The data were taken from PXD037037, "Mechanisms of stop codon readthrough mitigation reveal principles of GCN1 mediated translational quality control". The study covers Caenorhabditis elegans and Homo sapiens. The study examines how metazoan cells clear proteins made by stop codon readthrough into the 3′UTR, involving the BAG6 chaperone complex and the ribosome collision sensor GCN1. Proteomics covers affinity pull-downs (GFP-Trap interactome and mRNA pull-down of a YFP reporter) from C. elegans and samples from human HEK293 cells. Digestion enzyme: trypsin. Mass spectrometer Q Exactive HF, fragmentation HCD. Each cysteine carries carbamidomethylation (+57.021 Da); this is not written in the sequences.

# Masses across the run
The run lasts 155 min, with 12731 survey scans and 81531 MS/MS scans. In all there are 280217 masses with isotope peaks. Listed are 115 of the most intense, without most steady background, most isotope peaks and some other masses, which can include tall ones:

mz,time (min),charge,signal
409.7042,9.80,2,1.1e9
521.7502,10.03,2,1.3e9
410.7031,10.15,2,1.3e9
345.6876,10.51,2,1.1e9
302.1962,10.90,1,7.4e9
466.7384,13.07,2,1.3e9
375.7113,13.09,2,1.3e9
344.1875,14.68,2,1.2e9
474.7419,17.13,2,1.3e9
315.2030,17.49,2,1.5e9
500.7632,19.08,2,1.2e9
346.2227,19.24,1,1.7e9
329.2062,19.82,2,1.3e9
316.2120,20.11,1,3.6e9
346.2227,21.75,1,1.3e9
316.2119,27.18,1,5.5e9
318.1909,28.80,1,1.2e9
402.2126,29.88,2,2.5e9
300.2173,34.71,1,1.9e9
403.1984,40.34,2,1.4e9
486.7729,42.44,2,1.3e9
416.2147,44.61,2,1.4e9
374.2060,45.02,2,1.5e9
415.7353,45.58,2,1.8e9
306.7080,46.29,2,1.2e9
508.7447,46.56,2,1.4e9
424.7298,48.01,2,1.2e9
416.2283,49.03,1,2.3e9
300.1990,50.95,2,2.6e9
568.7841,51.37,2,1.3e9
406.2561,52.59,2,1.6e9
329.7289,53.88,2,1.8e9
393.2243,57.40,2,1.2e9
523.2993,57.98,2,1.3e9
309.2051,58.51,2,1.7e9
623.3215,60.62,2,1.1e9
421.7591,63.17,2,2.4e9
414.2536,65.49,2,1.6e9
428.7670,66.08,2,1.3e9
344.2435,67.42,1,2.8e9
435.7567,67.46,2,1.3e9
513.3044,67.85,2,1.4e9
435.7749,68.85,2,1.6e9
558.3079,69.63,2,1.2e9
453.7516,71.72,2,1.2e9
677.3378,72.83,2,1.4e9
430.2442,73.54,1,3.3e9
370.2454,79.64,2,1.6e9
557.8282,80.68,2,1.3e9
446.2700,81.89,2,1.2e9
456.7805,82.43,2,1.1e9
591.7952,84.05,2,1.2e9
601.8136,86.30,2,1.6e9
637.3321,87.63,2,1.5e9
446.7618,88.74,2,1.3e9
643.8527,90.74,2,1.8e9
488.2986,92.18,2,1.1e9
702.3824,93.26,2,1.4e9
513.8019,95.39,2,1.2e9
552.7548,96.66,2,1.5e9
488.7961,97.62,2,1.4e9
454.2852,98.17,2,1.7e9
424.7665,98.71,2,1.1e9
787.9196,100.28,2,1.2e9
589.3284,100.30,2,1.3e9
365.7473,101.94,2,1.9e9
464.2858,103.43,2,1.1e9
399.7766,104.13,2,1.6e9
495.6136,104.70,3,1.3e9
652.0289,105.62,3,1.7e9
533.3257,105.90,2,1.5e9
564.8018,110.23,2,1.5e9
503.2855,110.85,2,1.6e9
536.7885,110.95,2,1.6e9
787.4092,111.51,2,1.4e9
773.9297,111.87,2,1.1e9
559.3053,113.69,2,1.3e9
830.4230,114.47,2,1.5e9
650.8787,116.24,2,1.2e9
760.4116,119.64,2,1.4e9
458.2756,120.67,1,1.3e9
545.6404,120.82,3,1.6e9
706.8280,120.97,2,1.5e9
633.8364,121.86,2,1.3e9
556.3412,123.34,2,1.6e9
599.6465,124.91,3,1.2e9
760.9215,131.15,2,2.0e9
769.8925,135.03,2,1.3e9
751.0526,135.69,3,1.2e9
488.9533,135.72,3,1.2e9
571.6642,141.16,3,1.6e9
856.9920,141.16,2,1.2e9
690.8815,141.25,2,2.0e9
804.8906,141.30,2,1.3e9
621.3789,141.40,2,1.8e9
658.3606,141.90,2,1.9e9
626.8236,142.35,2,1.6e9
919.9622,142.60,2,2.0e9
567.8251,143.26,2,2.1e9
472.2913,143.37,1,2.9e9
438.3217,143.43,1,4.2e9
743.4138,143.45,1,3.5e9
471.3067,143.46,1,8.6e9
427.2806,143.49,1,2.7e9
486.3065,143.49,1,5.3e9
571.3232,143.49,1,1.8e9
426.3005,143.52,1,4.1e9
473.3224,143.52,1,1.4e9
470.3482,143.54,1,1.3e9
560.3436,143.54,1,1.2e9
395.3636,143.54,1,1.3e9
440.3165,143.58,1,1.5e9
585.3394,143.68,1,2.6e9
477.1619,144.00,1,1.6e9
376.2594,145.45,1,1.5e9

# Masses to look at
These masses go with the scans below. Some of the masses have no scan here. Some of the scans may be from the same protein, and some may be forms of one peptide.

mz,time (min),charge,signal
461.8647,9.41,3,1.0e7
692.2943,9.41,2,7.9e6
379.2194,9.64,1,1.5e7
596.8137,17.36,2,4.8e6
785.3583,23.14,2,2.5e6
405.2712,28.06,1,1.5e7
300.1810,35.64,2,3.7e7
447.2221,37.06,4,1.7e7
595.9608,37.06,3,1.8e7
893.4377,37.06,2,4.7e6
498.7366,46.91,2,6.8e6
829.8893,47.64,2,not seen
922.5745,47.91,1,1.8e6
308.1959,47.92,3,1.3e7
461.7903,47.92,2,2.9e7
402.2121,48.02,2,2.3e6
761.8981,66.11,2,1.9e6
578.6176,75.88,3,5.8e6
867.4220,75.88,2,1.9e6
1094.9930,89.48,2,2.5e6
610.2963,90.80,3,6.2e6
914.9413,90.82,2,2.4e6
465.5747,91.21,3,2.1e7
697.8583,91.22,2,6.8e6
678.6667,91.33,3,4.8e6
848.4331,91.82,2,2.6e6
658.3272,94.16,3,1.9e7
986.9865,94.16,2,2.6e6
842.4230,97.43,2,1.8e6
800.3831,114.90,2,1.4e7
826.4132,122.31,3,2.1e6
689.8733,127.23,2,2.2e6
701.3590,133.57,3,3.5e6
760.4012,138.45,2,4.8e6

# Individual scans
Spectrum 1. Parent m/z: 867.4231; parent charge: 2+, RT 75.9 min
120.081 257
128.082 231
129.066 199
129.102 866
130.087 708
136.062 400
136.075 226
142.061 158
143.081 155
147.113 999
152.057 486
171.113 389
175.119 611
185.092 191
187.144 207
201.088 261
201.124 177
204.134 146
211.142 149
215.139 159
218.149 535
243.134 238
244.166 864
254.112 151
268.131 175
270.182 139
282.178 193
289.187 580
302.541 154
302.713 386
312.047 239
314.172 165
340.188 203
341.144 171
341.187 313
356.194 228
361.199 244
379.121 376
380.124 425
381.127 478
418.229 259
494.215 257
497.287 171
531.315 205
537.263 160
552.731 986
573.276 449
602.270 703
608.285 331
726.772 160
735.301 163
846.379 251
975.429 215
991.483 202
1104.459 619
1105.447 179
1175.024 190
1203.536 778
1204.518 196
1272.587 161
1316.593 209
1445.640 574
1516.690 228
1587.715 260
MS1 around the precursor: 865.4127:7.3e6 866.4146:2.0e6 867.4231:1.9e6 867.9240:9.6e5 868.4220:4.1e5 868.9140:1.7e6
Ranking:
  FGRPDASDEEVIEAAK (confidence 0.99)
Matched peaks:
- 120.081: Imm-F
- 129.102: y1-H2O
- 130.087: y1-NH3
- 143.081: internal AA
- 147.113: y1
- 201.088: internal EA
- 201.124: y2-NH3
- 215.139: internal IE-CO
- 218.149: y2
- 243.134: internal IE
- 289.187: y3
- 314.172: internal IEA
- 361.199: b3
- 418.229: y4
- 531.315: y5
- 537.263: y10-NH3++
- 552.731: b10++
- 573.276: b5
- 602.270: b11++
- 846.379: b8
- 975.429: b9
- 1104.459: b10
- 1203.536: b11
- 1316.593: b12
- 1445.640: b13
- 1516.690: b14
- 1587.715: b15

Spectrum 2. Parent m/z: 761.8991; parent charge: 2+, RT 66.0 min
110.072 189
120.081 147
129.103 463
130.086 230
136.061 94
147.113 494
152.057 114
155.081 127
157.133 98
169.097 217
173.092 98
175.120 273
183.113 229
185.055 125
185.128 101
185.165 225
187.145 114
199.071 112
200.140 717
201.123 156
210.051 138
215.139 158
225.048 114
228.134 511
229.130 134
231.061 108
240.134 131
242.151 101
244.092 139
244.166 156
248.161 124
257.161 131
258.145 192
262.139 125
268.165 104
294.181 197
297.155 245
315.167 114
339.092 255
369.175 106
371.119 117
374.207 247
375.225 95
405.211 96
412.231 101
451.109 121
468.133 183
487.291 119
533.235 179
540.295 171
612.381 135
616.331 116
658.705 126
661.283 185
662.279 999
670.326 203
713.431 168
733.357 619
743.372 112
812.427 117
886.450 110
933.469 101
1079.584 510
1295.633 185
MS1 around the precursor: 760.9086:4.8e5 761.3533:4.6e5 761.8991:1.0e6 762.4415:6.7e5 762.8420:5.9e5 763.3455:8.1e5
Ranking:
  NLSEPAVELTGHQK (confidence 0.90)
Matched peaks:
- 110.072: Imm-H
- 129.103: y1-H2O
- 130.086: y1-NH3
- 147.113: y1
- 200.140: a2
- 228.134: b2
- 257.161: y2-H2O
- 258.145: y2-NH3
- 268.165: internal PAV
- 297.155: b3-H2O
- 315.167: b3
- 412.231: y3
- 540.295: y10++
- 812.427: y7
- 1079.584: y10

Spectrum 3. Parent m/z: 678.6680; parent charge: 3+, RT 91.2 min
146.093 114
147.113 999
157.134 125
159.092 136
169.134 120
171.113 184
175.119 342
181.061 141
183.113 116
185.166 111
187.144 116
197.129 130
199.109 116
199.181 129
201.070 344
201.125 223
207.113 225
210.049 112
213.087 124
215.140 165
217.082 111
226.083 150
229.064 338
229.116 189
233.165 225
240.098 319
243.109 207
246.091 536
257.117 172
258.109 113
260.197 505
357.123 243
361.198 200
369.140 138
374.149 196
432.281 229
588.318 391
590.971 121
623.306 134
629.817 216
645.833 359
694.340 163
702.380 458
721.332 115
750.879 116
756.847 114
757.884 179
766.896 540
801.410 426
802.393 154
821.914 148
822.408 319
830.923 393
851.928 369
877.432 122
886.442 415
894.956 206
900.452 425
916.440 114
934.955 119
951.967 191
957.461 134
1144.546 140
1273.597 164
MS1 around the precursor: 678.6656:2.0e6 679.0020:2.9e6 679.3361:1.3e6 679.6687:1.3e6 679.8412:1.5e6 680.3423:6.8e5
Ranking:
  MNQQELDSIREEETAIK (confidence 0.99)
Matched peaks:
- 147.113: y1
- 183.113: internal SI-H2O
- 201.125: internal SI
- 229.064: b2-NH3
- 229.116: internal LD
- 240.098: internal QE-H2O
- 243.109: internal NQ
- 246.091: b2
- 258.109: internal QE
- 260.197: y2
- 357.123: b3-NH3
- 374.149: b3
- 432.281: y4
- 588.318: y10++
- 645.833: y11++
- 702.380: y12++
- 757.884: y13-H2O++
- 766.896: y13++
- 821.914: y14-H2O++
- 822.408: y14-NH3++
- 830.923: y14++
- 886.442: y15-NH3++
- 894.956: y15++
- 951.967: y16++

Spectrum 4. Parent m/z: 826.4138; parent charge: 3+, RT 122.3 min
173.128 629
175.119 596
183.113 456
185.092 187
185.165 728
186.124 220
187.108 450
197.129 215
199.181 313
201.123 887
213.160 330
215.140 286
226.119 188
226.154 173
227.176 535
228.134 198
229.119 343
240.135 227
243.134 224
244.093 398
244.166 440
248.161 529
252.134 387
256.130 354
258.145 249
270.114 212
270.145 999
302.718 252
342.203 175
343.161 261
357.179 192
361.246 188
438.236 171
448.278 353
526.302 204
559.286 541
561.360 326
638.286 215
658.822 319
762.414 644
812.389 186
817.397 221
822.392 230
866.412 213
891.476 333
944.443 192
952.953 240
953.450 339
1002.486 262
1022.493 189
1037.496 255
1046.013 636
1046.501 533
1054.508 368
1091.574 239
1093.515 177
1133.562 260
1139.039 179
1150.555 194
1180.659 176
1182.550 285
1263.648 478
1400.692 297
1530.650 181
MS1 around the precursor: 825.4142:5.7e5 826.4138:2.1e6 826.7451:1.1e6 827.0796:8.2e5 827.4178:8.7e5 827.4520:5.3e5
Ranking:
  LSSVSVNFNEHGDSLGTGDISLTK (confidence 0.99)
Matched peaks:
- 173.128: a2
- 183.113: b2-H2O
- 201.123: b2
- 240.135: internal SLG-H2O
- 248.161: y2
- 258.145: internal SLG
- 270.145: b3-H2O
- 361.246: y3
- 448.278: y4
- 561.360: y5
- 817.397: b8-NH3
- 822.392: b16++
- 891.476: y9
- 944.443: y18-NH3++
- 952.953: y18++
- 953.450: y18++ isotope
- 1002.486: y19++
- 1037.496: y20-NH3++
- 1046.013: y20++
- 1091.574: y11
- 1139.039: y22++
- 1182.550: y23++
- 1263.648: y13
- 1400.692: y14

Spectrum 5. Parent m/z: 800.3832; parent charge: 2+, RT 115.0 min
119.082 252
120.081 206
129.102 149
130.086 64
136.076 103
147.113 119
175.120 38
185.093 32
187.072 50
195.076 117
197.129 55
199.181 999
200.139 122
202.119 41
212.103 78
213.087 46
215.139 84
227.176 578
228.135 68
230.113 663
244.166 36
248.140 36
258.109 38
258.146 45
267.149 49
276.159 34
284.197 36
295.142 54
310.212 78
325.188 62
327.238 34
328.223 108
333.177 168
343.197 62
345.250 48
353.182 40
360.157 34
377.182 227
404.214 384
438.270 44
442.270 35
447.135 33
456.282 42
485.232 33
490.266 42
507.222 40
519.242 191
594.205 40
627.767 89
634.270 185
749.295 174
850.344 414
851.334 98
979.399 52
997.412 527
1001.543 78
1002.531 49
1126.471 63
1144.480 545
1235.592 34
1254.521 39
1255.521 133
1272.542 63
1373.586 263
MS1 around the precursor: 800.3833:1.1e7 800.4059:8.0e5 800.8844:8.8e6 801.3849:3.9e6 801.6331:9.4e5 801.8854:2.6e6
Ranking:
  IITQFFTDDDAGEK (confidence 0.99)
Matched peaks:
- 120.081: Imm-F
- 129.102: y1-H2O
- 130.086: y1-NH3
- 147.113: y1
- 187.072: internal DA
- 197.129: internal IT-H2O
- 199.181: a2
- 202.119: internal TQ-CO
- 212.103: internal TQ-H2O
- 215.139: internal IT
- 227.176: b2
- 230.113: internal TQ
- 258.109: internal AGE
- 258.146: y2-H2O
- 267.149: internal FF-CO
- 276.159: y2
- 295.142: internal FF
- 310.212: b3-H2O
- 325.188: internal ITQ-H2O
- 328.223: b3
- 333.177: y3
- 343.197: internal ITQ
- 377.182: internal TQF
- 404.214: y4
- 438.270: b4-H2O
- 447.135: internal TDDD
- 456.282: b4
- 490.266: internal ITQF
- 519.242: y5
- 627.767: y11-H2O++
- 634.270: y6
- 749.295: y7
- 850.344: y8
- 979.399: y9-H2O
- 997.412: y9
- 1126.471: y10-H2O
- 1144.480: y10
- 1254.521: y11-H2O
- 1255.521: y11-NH3
- 1272.542: y11
- 1373.586: y12

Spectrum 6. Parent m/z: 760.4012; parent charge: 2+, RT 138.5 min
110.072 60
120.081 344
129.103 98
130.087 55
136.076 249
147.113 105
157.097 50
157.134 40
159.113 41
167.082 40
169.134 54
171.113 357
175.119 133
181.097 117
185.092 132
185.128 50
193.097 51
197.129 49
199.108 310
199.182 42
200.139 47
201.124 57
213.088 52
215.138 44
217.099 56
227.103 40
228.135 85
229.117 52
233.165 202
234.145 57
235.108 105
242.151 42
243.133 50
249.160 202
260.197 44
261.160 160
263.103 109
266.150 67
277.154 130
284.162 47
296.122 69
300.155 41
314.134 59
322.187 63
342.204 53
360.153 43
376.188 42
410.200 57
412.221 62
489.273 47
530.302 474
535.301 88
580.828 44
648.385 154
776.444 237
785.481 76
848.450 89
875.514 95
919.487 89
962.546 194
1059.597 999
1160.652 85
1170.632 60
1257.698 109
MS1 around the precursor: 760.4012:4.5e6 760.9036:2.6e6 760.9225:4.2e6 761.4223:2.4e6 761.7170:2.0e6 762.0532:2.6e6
Ranking:
  FDPTPSVQLNVFR (confidence 0.99)
Matched peaks:
- 120.081: Imm-F
- 157.097: internal PS-CO
- 167.082: internal PS-H2O
- 171.113: internal PT-CO
- 175.119: y1
- 181.097: internal PT-H2O
- 185.092: internal PS
- 199.108: internal PT
- 200.139: internal VQ-CO
- 213.088: internal DP
- 228.135: internal VQ
- 235.108: a2
- 242.151: internal QL
- 263.103: b2
- 266.150: internal PSV-H2O
- 284.162: internal PSV
- 296.122: internal DPT-H2O
- 314.134: internal DPT
- 322.187: y2
- 360.153: b3
- 412.221: internal PSVQ
- 530.302: y9++
- 535.301: y4
- 580.828: y10++
- 648.385: y5
- 776.444: y6
- 875.514: y7
- 962.546: y8
- 1059.597: y9
- 1160.652: y10
- 1257.698: y11

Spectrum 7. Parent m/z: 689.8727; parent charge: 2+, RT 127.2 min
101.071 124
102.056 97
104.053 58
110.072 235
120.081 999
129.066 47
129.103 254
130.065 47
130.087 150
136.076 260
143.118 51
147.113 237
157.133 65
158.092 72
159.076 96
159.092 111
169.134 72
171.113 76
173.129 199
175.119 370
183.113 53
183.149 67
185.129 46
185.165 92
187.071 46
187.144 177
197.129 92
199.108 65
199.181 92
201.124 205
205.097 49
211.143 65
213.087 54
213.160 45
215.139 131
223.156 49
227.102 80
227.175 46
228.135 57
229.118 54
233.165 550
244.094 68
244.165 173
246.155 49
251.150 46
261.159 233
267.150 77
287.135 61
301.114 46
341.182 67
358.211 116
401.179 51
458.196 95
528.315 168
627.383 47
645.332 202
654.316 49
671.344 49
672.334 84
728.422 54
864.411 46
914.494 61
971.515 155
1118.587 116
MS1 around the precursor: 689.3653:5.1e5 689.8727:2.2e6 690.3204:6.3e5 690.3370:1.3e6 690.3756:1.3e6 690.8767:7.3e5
Ranking:
  LFFGGETVGLNPK (confidence 0.99)
Matched peaks:
- 102.056: Imm-E
- 120.081: Imm-F
- 129.103: y1-H2O
- 130.087: y1-NH3
- 147.113: y1
- 233.165: a2
- 244.094: internal GGE
- 244.165: y2
- 261.159: b2
- 341.182: y3-NH3
- 358.211: y3
- 528.315: y5
- 627.383: y6
- 914.494: y9
- 971.515: y10
- 1118.587: y11

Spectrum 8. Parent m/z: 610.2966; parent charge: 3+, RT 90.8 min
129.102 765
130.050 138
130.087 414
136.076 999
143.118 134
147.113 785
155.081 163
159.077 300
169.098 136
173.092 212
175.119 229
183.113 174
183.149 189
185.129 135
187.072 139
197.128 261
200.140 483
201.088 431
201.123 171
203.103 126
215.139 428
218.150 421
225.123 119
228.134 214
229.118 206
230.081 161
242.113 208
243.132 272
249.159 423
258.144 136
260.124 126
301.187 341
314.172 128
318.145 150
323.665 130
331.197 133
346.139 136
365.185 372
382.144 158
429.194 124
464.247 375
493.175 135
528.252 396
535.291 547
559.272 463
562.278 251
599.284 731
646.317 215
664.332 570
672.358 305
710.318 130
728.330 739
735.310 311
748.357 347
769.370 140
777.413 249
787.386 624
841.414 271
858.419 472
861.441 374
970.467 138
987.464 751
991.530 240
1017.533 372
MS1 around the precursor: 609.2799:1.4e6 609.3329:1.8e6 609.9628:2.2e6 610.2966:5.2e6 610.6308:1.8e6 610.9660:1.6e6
Ranking:
  KTEAELDAELEAYM(+15.99)AK with an M+1 precursor (confidence 0.99)
Matched peaks:
- 129.102: y1-H2O
- 130.087: y1-NH3
- 136.076: Imm-Y
- 147.113: y1
- 159.077: internal DA-CO
- 173.092: internal EA-CO
- 187.072: internal DA
- 200.140: y2-H2O
- 201.088: internal EA
- 201.123: y2-NH3
- 215.139: internal EL-CO
- 218.150: y2
- 225.123: internal EL-H2O
- 229.118: internal LD
- 243.132: internal EL
- 301.187: y3-CH4SO
- 314.172: internal AEL
- 331.197: a3
- 365.185: y3
- 382.144: internal AYM(+15.99)
- 464.247: y4-CH4SO
- 528.252: y4
- 535.291: y5-CH4SO
- 559.272: b5
- 599.284: y5
- 664.332: y6-CH4SO
- 672.358: b6
- 710.318: y6-H2O
- 728.330: y6
- 769.370: b7-H2O
- 777.413: y7-CH4SO
- 787.386: b7
- 841.414: y7
- 858.419: b8
- 987.464: b9

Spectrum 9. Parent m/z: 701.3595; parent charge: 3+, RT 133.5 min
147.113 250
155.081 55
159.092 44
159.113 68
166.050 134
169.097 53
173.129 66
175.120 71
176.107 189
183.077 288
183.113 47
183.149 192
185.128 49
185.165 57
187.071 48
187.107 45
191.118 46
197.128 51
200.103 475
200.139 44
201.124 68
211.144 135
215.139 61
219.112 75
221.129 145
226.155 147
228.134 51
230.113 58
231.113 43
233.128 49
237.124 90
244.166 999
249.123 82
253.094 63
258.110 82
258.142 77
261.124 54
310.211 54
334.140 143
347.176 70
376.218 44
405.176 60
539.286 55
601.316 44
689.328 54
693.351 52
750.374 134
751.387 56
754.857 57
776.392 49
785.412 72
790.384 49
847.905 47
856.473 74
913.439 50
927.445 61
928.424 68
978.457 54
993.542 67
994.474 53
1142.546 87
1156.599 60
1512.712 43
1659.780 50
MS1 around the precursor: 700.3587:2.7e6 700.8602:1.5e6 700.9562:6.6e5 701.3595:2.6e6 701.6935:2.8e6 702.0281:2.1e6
Ranking:
  AQFADALTQYHAAIELDPK (confidence 0.99)
Matched peaks:
- 147.113: y1
- 183.077: b2-NH3
- 185.128: internal AL
- 187.071: internal AD
- 191.118: internal FA-CO
- 197.128: internal LT-H2O
- 200.103: b2
- 215.139: internal LT
- 219.112: internal FA
- 226.155: y2-H2O
- 230.113: internal TQ
- 244.166: y2
- 258.110: internal ADA
- 334.140: internal FAD
- 347.176: b3
- 405.176: internal FADA
- 601.316: y5
- 693.351: y12++
- 751.387: b14++
- 785.412: y14++
- 856.473: y8
- 993.542: y9
- 1156.599: y10

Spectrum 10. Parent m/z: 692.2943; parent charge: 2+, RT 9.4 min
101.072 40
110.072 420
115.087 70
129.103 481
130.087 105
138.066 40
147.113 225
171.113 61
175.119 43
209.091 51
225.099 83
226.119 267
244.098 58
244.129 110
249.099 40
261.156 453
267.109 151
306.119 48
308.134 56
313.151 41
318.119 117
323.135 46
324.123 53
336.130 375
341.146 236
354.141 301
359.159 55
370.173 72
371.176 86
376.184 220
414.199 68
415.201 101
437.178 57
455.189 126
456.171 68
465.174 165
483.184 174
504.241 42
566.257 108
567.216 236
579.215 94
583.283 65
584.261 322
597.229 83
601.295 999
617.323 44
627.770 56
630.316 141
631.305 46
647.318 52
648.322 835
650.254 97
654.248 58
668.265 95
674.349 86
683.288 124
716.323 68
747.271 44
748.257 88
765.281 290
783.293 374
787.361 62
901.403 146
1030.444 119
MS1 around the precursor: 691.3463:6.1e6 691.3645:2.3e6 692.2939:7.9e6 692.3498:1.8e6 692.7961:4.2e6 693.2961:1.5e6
Ranking:
  ESHENADPQDNK (confidence 0.99)
Matched peaks:
- 101.072: Imm-Q
- 110.072: Imm-H
- 129.103: y1-H2O
- 130.087: y1-NH3
- 147.113: y1
- 225.099: internal SH
- 226.119: internal PQ
- 244.129: y2-NH3
- 249.099: internal HE-H2O
- 261.156: y2
- 267.109: internal HE
- 336.130: b3-H2O
- 341.146: internal DPQ
- 354.141: b3
- 359.159: y3-NH3
- 376.184: y3
- 455.189: a4
- 456.171: internal DPQD
- 465.174: b4-H2O
- 483.184: b4
- 504.241: y4
- 579.215: b5-H2O
- 583.283: y5-H2O
- 584.261: y10++
- 597.229: b5
- 601.295: y5
- 627.770: y11++
- 650.254: b6-H2O
- 668.265: b6
- 683.288: p-H2O++
- 716.323: y6
- 765.281: b7-H2O
- 783.293: b7
- 787.361: y7
- 901.403: y8
- 1030.444: y9

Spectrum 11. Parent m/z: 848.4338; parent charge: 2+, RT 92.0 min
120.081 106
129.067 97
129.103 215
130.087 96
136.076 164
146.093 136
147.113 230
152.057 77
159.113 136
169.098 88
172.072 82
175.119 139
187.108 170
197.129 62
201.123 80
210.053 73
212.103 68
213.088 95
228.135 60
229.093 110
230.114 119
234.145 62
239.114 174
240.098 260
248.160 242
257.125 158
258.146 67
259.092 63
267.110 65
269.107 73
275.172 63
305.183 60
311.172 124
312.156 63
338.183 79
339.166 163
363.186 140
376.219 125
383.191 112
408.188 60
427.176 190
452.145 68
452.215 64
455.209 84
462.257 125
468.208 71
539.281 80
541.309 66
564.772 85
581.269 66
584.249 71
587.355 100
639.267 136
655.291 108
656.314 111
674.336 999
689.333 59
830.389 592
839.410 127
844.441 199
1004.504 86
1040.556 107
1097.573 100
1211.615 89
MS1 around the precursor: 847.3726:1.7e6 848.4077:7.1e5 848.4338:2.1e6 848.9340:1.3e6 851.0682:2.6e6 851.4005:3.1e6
Ranking:
  QQVENGPVGIPDVDTK (confidence 0.99)
Matched peaks:
- 129.103: y1-H2O
- 130.087: y1-NH3
- 147.113: y1
- 172.072: internal NG
- 197.129: internal PV
- 213.088: internal PD
- 228.135: internal QV
- 239.114: b2-H2O
- 240.098: b2-NH3
- 248.160: y2
- 257.125: b2
- 311.172: internal GPVG
- 312.156: internal PDV
- 338.183: b3-H2O
- 339.166: b3-NH3
- 363.186: y3
- 383.191: internal GIPD
- 462.257: y4
- 468.208: b4-NH3
- 581.269: b5-H2O
- 639.267: b6-NH3
- 656.314: y6-H2O
- 674.336: y6
- 839.410: p-H2O++
- 844.441: y8
- 1004.504: b10-H2O
- 1040.556: y10
- 1097.573: y11
- 1211.615: y12

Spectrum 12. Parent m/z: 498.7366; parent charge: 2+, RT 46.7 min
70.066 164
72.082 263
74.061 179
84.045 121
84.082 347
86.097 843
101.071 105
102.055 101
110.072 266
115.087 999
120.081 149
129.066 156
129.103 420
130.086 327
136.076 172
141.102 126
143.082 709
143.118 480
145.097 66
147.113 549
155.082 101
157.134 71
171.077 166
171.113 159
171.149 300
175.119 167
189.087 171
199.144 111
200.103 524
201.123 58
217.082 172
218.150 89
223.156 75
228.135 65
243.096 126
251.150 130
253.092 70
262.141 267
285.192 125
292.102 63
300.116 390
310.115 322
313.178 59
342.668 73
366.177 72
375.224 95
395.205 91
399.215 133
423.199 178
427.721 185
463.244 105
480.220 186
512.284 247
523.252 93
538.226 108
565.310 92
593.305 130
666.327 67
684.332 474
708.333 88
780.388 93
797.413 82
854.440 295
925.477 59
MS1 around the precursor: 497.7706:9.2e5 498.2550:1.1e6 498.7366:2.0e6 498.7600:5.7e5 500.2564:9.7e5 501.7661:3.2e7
Ranking:
  TDSGINFDK (confidence 0.98)
Matched peaks:
- 74.061: a1
- 84.082: Imm-K-NH3
- 86.097: Imm-L/I
- 120.081: Imm-F
- 129.103: y1-H2O
- 130.086: y1-NH3
- 147.113: y1
- 189.087: a2
- 217.082: b2
- 262.141: y2
- 523.252: y4
- 780.388: y7

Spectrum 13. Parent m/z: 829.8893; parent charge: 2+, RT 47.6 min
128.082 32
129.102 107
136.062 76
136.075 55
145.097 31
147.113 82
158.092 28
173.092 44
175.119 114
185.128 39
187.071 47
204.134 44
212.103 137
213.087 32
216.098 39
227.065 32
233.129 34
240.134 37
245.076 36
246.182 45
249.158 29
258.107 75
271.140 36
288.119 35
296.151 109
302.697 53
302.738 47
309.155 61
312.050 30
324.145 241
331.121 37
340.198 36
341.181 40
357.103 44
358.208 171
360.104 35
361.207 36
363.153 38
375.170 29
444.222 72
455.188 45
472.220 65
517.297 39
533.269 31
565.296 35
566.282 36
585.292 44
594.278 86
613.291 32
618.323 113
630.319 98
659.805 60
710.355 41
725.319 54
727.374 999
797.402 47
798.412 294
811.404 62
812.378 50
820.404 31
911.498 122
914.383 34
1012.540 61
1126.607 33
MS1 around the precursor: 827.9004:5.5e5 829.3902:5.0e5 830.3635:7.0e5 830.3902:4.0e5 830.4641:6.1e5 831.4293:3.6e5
Ranking:
  TADEDNTLAPPPSSSR with an M+1 precursor (confidence 0.99)
Matched peaks:
- 145.097: a2
- 158.092: y1-NH3
- 173.092: b2
- 175.119: y1
- 185.128: internal LA
- 187.071: internal AD
- 216.098: internal NT
- 227.065: internal DE-H2O
- 245.076: internal DE
- 288.119: b3
- 360.104: internal DED
- 533.269: y5
- 613.291: y6-NH3
- 630.319: y6
- 710.355: y7-NH3
- 727.374: y7
- 798.412: y8
- 911.498: y9
- 914.383: b9-NH3
- 1012.540: y10

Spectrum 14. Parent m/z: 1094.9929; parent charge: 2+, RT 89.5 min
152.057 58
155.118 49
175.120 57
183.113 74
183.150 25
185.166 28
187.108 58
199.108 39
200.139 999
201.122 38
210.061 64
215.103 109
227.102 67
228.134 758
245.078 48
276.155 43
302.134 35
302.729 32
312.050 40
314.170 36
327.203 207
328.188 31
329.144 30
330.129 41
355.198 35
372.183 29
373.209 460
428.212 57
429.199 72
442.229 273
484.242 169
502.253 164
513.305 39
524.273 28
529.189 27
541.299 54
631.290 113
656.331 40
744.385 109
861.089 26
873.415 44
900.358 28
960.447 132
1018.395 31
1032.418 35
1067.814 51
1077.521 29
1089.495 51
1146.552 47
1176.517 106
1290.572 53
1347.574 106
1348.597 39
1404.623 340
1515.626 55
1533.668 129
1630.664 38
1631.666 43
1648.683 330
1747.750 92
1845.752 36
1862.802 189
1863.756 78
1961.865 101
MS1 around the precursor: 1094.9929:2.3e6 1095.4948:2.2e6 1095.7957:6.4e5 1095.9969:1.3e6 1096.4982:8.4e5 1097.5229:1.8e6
Ranking:
  NIVDVDEGGNSESELEEPEK (confidence 0.99)
Matched peaks:
- 187.108: internal VD-CO
- 199.108: internal EP-CO
- 200.139: a2
- 215.103: internal VD
- 227.102: internal EP
- 228.134: b2
- 245.078: internal DE
- 276.155: y2
- 314.170: internal VDV
- 327.203: b3
- 328.188: internal IVD
- 330.129: internal DVD
- 355.198: y3-H2O
- 373.209: y3
- 429.199: internal VDVD
- 442.229: b4
- 484.242: y4-H2O
- 502.253: y4
- 513.305: a5
- 524.273: b5-NH3
- 541.299: b5
- 631.290: y5
- 656.331: b6
- 744.385: y6
- 873.415: y7
- 960.447: y8
- 1089.495: y9
- 1176.517: y10
- 1290.572: y11
- 1347.574: y12
- 1404.623: y13
- 1515.626: y14-H2O
- 1533.668: y14
- 1630.664: y15-H2O
- 1631.666: y15-NH3
- 1648.683: y15
- 1747.750: y16
- 1845.752: y17-NH3
- 1862.802: y17
- 1961.865: y18

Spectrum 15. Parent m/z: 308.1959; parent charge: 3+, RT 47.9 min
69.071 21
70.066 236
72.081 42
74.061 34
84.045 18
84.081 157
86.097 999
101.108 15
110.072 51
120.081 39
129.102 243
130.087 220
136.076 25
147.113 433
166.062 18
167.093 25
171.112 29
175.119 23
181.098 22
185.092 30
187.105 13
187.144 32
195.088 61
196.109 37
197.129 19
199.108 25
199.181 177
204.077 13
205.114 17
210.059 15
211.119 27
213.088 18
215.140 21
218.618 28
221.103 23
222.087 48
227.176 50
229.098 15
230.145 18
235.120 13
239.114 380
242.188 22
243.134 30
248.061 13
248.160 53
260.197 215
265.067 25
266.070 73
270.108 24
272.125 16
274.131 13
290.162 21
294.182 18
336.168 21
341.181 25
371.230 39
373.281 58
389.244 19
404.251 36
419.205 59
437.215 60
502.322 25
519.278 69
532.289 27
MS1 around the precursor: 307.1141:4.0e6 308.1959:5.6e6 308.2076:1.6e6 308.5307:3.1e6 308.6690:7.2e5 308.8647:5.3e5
Ranking:
  THPTLIIK (confidence 0.98)
Matched peaks:
- 70.066: Imm-P
- 74.061: y1++
- 84.081: Imm-K-NH3
- 86.097: Imm-L/I
- 101.108: Imm-K
- 110.072: Imm-H
- 129.102: y1-H2O
- 130.087: y1-NH3
- 147.113: y1
- 171.112: internal PT-CO
- 181.098: internal PT-H2O
- 187.144: y3++
- 197.129: internal TL-H2O
- 199.108: internal PT
- 199.181: internal LI-CO
- 211.119: a2
- 215.140: internal TL
- 221.103: b2-H2O
- 227.176: internal LI
- 235.120: internal HP
- 239.114: b2
- 242.188: y2-H2O
- 260.197: y2
- 336.168: b3
- 373.281: y3
- 419.205: b4-H2O
- 437.215: b4
- 532.289: b5-H2O

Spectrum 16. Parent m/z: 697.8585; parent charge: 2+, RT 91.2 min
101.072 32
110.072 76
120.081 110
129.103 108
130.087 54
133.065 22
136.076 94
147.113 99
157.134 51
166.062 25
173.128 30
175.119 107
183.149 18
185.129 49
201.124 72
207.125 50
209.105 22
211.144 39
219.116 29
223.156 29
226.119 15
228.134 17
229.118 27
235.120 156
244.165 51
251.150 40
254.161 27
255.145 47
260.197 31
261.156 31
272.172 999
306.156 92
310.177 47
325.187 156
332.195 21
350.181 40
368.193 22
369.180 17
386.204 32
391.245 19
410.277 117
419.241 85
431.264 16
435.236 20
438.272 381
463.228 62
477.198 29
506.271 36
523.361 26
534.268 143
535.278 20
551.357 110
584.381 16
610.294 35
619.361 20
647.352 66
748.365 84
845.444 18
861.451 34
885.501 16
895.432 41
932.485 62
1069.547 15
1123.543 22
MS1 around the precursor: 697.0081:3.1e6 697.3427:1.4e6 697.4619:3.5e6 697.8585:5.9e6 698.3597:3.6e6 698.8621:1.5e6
Ranking:
  DLPHALPYTDPR (confidence 0.99)
Matched peaks:
- 110.072: Imm-H
- 136.076: Imm-Y
- 157.134: internal AL-CO
- 175.119: y1
- 183.149: internal LP-CO
- 185.129: internal AL
- 201.124: a2
- 207.125: internal PH-CO
- 209.105: internal HA
- 211.144: internal LP
- 229.118: b2
- 235.120: internal PH
- 254.161: y2-H2O
- 255.145: y2-NH3
- 272.172: y2
- 306.156: internal PHA
- 419.241: internal LPHA
- 435.236: a4
- 463.228: b4
- 477.198: internal PYTD
- 506.271: a5
- 534.268: b5
- 535.278: y9++
- 619.361: a6
- 647.352: b6
- 748.365: y6
- 861.451: y7
- 932.485: y8
- 1069.547: y9
- 1123.543: b10

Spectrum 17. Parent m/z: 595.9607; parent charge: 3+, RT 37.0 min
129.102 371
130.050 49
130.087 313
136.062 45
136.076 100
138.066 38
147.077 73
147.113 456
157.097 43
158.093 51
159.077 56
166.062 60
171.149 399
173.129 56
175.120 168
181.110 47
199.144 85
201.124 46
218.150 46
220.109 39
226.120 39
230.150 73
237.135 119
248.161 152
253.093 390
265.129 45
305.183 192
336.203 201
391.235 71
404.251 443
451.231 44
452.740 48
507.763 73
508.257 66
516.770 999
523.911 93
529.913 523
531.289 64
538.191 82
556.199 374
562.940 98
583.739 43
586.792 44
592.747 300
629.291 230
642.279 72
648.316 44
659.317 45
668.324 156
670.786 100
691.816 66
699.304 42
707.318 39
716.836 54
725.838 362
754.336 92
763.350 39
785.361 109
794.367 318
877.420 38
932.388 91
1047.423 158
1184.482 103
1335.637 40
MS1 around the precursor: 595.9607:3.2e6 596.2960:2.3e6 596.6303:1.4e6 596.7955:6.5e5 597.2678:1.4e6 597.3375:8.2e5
Ranking:
  VVHDTSDLRDEDVGTK (confidence 0.99)
Matched peaks:
- 129.102: y1-H2O
- 130.087: y1-NH3
- 147.113: y1
- 157.097: internal VG
- 159.077: internal GT
- 171.149: a2
- 199.144: b2
- 226.120: b4++
- 230.150: y2-H2O
- 237.135: internal VH
- 248.161: y2
- 253.093: internal HD
- 305.183: y3
- 336.203: b3
- 404.251: y4
- 451.231: b4
- 507.763: y9-H2O++
- 508.257: y9-NH3++
- 516.770: y9++
- 529.913: y14+++
- 562.940: y15+++
- 648.316: y6
- 659.317: y12-H2O++
- 668.324: y12++
- 691.816: b12++
- 716.836: y13-H2O++
- 725.838: y13++
- 754.336: b7
- 763.350: y7
- 785.361: y14-H2O++
- 794.367: y14++
- 1335.637: y12

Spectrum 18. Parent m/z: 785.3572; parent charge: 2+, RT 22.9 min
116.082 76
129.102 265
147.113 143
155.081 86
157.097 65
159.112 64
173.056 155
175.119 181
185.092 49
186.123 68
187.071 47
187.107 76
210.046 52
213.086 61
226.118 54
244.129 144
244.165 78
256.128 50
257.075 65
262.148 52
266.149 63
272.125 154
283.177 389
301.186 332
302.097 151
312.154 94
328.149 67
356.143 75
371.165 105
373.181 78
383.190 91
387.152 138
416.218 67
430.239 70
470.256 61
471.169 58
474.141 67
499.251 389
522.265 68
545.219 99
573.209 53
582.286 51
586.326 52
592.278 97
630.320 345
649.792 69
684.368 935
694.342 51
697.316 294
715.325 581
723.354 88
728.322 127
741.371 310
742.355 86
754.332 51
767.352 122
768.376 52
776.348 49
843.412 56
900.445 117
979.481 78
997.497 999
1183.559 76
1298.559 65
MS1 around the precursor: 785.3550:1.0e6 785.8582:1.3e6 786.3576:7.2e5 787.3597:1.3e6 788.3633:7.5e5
Ranking:
  DGVDGEPGKP(+15.99)GEDGPK (confidence 0.70)
Matched peaks:
- 129.102: y1-H2O
- 147.113: y1
- 155.081: internal PG
- 157.097: internal GV
- 173.056: b2
- 186.123: internal GK
- 187.071: internal GE
- 244.129: a3
- 244.165: y2
- 272.125: b3
- 283.177: y3-H2O
- 301.186: y3
- 302.097: internal DGE
- 387.152: b4
- 416.218: y4
- 499.251: y10++
- 545.219: a6
- 573.209: b6
- 582.286: internal PGKP(+15.99)GE
- 592.278: y12++
- 649.792: y13++
- 697.316: y7-H2O
- 715.325: y7
- 776.348: p-H2O++
- 843.412: y8
- 900.445: y9
- 979.481: y10-H2O
- 997.497: y10
- 1183.559: y12

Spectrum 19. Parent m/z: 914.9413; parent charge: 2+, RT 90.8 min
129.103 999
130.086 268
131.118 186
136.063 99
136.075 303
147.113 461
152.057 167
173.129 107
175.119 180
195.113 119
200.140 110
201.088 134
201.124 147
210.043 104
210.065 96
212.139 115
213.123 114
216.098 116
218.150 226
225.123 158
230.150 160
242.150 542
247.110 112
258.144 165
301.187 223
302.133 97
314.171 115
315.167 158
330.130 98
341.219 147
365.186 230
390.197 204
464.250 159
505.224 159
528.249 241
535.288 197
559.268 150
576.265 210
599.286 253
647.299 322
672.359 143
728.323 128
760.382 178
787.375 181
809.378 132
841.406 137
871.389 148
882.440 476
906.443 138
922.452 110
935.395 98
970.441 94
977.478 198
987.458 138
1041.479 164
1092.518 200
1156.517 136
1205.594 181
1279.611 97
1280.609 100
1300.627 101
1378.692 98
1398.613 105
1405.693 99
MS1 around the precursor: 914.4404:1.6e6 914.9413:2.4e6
Ranking:
  KTEAELDAELEAYM(+15.99)AK with an M+1 precursor (confidence 0.99)
Matched peaks:
- 129.103: y1-H2O
- 130.086: y1-NH3
- 136.075: Imm-Y
- 147.113: y1
- 200.140: y2-H2O
- 201.124: y2-NH3
- 212.139: b2-H2O
- 213.123: b2-NH3
- 218.150: y2
- 230.150: b2
- 301.187: y3-CH4SO
- 302.133: internal TEA
- 314.171: internal AEL
- 330.130: internal EAE
- 365.186: y3
- 464.250: y4-CH4SO
- 528.249: y4
- 535.288: y5-CH4SO
- 559.268: b5
- 599.286: y5
- 672.359: b6
- 728.323: y6
- 787.375: b7
- 841.406: y7
- 882.440: p-CH4SO++
- 970.441: y8
- 987.458: b9
- 1041.479: y9
- 1092.518: y10-CH4SO
- 1156.517: y10
- 1300.627: b12

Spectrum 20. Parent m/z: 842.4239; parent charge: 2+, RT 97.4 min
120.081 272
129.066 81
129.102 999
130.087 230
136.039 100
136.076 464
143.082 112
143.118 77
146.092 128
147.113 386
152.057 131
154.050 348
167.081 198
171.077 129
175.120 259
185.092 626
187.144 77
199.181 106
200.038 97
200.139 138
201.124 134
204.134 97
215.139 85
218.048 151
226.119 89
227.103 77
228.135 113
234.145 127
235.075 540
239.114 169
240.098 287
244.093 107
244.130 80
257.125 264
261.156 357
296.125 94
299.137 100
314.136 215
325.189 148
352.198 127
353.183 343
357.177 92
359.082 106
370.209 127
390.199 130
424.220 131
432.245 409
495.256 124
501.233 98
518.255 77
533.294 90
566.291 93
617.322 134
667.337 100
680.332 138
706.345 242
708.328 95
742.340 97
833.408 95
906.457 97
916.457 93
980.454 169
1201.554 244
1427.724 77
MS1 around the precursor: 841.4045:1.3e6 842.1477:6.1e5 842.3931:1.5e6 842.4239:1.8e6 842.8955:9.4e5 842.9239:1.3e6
Ranking:
  QQLISGDQFTAAYNK (confidence 0.99)
Matched peaks:
- 120.081: Imm-F
- 129.102: y1-H2O
- 130.087: y1-NH3
- 136.076: Imm-Y
- 147.113: y1
- 239.114: b2-H2O
- 240.098: b2-NH3
- 244.130: y2-NH3
- 257.125: b2
- 261.156: y2
- 352.198: b3-H2O
- 353.183: b3-NH3
- 370.209: b3
- 424.220: y3
- 495.256: y4
- 566.291: y5
- 667.337: y6
- 1201.554: y11
- 1427.724: y13
Probably co-isolated: SM(+15.99)IDQLNWM(+15.99)TPSTK [z=2] - b2 235.075, y4 432.245, y5 533.294, y6 680.332, y8 980.454

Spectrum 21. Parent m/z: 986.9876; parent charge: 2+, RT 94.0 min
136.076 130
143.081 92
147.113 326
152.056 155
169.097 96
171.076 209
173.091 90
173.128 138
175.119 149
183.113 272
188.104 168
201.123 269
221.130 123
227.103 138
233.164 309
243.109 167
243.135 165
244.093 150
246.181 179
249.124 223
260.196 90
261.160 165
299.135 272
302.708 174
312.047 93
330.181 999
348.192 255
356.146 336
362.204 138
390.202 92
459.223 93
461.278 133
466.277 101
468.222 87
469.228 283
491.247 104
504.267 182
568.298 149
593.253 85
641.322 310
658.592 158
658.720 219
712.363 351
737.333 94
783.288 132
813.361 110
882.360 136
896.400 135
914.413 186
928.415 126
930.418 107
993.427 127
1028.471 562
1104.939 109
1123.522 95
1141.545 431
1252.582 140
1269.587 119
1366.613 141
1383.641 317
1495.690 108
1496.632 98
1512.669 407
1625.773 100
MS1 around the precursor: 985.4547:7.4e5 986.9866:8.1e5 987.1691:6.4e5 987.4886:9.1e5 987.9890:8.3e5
Ranking:
  VTFLENQLNSDAHEEVK (confidence 0.99)
Matched peaks:
- 147.113: y1
- 173.128: a2
- 183.113: b2-H2O
- 201.123: b2
- 221.130: internal TF-CO
- 233.164: internal FL-CO
- 243.109: internal NQ
- 243.135: internal LE
- 244.093: internal EN
- 246.181: y2
- 249.124: internal TF
- 261.160: internal FL
- 330.181: b3-H2O
- 348.192: b3
- 362.204: internal TFL
- 390.202: internal FLE
- 461.278: b4
- 491.247: internal TFLE
- 504.267: y4
- 641.322: y5
- 712.363: y6
- 896.400: y8-H2O
- 914.413: y8
- 1028.471: y9
- 1123.522: y10-H2O
- 1141.545: y10
- 1252.582: y11-NH3
- 1269.587: y11
- 1366.613: y12-NH3
- 1383.641: y12
- 1512.669: y13
- 1625.773: y14

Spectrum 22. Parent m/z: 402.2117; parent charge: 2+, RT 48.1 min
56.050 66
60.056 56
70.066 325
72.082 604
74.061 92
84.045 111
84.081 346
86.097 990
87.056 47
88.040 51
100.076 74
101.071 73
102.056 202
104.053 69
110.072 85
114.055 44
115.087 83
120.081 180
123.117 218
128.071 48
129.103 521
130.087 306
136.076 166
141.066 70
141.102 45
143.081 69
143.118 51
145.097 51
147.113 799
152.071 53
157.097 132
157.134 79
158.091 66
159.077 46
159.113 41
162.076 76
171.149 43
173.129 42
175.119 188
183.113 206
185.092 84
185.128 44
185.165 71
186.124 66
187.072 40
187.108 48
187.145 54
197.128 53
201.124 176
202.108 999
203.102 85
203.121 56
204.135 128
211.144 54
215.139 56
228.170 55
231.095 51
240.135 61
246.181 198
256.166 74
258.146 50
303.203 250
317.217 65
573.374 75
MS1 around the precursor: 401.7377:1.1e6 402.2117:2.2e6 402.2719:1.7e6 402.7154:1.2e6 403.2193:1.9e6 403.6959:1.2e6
Ranking: not identified

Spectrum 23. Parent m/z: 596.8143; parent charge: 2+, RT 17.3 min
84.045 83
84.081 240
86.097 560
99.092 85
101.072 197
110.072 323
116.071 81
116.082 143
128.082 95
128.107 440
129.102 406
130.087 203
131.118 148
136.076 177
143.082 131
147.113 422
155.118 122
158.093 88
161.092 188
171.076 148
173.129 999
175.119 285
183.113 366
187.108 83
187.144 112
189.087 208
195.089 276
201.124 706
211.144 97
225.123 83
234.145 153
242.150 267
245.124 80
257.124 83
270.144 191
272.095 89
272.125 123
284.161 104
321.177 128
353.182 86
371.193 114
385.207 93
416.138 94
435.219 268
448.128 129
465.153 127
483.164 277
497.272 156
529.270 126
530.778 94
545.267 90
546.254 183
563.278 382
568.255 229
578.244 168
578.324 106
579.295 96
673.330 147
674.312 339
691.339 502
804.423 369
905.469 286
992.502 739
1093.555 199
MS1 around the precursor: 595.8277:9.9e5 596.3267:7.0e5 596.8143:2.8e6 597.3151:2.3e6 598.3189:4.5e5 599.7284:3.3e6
Ranking:
  VTSTLQQNSSK (confidence 0.99)
Matched peaks:
- 84.045: Imm-Q-NH3
- 84.081: Imm-K-NH3
- 86.097: Imm-L/I
- 101.072: Imm-Q
- 129.102: y1-H2O
- 130.087: y1-NH3
- 147.113: y1
- 161.092: internal TS-CO
- 171.076: internal TS-H2O
- 173.129: a2
- 183.113: b2-H2O
- 189.087: internal TS
- 201.124: b2
- 234.145: y2
- 242.150: internal LQ
- 257.124: internal QQ
- 270.144: b3-H2O
- 321.177: y3
- 371.193: b4-H2O
- 435.219: y4
- 545.267: y5-H2O
- 546.254: y5-NH3
- 563.278: y5
- 673.330: y6-H2O
- 674.312: y6-NH3
- 691.339: y6
- 804.423: y7
- 905.469: y8
- 992.502: y9
- 1093.555: y10

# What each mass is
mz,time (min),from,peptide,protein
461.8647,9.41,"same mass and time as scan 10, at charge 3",ESHENADPQDNK,ima-2
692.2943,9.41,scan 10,ESHENADPQDNK,ima-2
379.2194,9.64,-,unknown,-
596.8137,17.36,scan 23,VTSTLQQNSSK,letm-1
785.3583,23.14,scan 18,DGVDGEPGKP(+15.99)GEDGPK (uncertain),"col-138, if the peptide is right"
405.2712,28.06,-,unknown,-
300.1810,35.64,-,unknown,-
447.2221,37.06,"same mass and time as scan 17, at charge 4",VVHDTSDLRDEDVGTK,cct-3
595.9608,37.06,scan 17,VVHDTSDLRDEDVGTK,cct-3
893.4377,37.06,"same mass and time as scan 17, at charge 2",VVHDTSDLRDEDVGTK,cct-3
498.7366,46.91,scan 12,TDSGINFDK,vbh-1
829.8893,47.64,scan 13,TADEDNTLAPPPSSSR with an M+1 precursor,cor-1
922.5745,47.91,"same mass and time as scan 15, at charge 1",THPTLIIK,cct-3
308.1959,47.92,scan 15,THPTLIIK,cct-3
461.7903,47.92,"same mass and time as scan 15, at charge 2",THPTLIIK,cct-3
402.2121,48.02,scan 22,unknown,-
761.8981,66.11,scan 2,NLSEPAVELTGHQK,cor-1
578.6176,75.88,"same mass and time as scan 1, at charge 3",FGRPDASDEEVIEAAK,hmt-1
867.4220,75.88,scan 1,FGRPDASDEEVIEAAK,hmt-1
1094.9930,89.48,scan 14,NIVDVDEGGNSESELEEPEK,ima-2
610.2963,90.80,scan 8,KTEAELDAELEAYM(+15.99)AK with an M+1 precursor,aly-3
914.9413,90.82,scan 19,KTEAELDAELEAYM(+15.99)AK with an M+1 precursor,aly-3
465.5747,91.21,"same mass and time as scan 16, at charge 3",DLPHALPYTDPR,hmt-1
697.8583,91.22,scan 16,DLPHALPYTDPR,hmt-1
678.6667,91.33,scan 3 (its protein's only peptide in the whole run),MNQQELDSIREEETAIK,ubc-26 (rests on one peptide)
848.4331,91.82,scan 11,QQVENGPVGIPDVDTK,letm-1
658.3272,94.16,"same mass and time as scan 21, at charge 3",VTFLENQLNSDAHEEVK,AMPK1_CBM domain-containing protein (H2L049)
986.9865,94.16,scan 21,VTFLENQLNSDAHEEVK,AMPK1_CBM domain-containing protein (H2L049)
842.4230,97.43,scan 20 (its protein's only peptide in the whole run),QQLISGDQFTAAYNK,morc-1 (rests on one peptide)
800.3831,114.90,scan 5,IITQFFTDDDAGEK,ima-2
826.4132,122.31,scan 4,LSSVSVNFNEHGDSLGTGDISLTK,aly-3
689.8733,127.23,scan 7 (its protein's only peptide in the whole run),LFFGGETVGLNPK,cgt-3 (rests on one peptide)
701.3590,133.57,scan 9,AQFADALTQYHAAIELDPK,dnj-7
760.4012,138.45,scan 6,FDPTPSVQLNVFR,dnj-7

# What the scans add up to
- Scans 1 and 16: 2 peptides of Heavy metal tolerance factor 1 (hmt-1, G5EFD4). These scans cover residues 536-547 and 646-661 of its 801 residues.
- Scans 2 and 13: 2 peptides of Coronin-like protein cor-1 (cor-1, Q21624). These scans cover residues 117-130 and 531-546 of its 607 residues.
- Scans 4, 8 and 19: 2 peptides of Chromatin target of PRMT1 protein C-terminal domain-containing protein (aly-3, Q21559). These scans cover residues 99-122 and 222-237 of its 240 residues.
- Scans 5, 10 and 14: 3 peptides of Importin subunit alpha-2 (ima-2, P91276). These scans cover residues 59-78 and 503-528 of its 531 residues.
- Scans 6 and 9: 2 peptides of J domain-containing protein (dnj-7, P91189). These scans cover residues 40-58 and 283-295 of its 491 residues.
- Scans 11 and 23: 2 peptides of Mitochondrial proton/calcium exchanger protein (letm-1, Q9XVM0). These scans cover residues 742-768 of its 784 residues.
- Scans 15 and 17: 2 peptides of T-complex protein 1 subunit gamma (cct-3, Q9N4J8). These scans cover residues 119-126 and 334-349 of its 543 residues.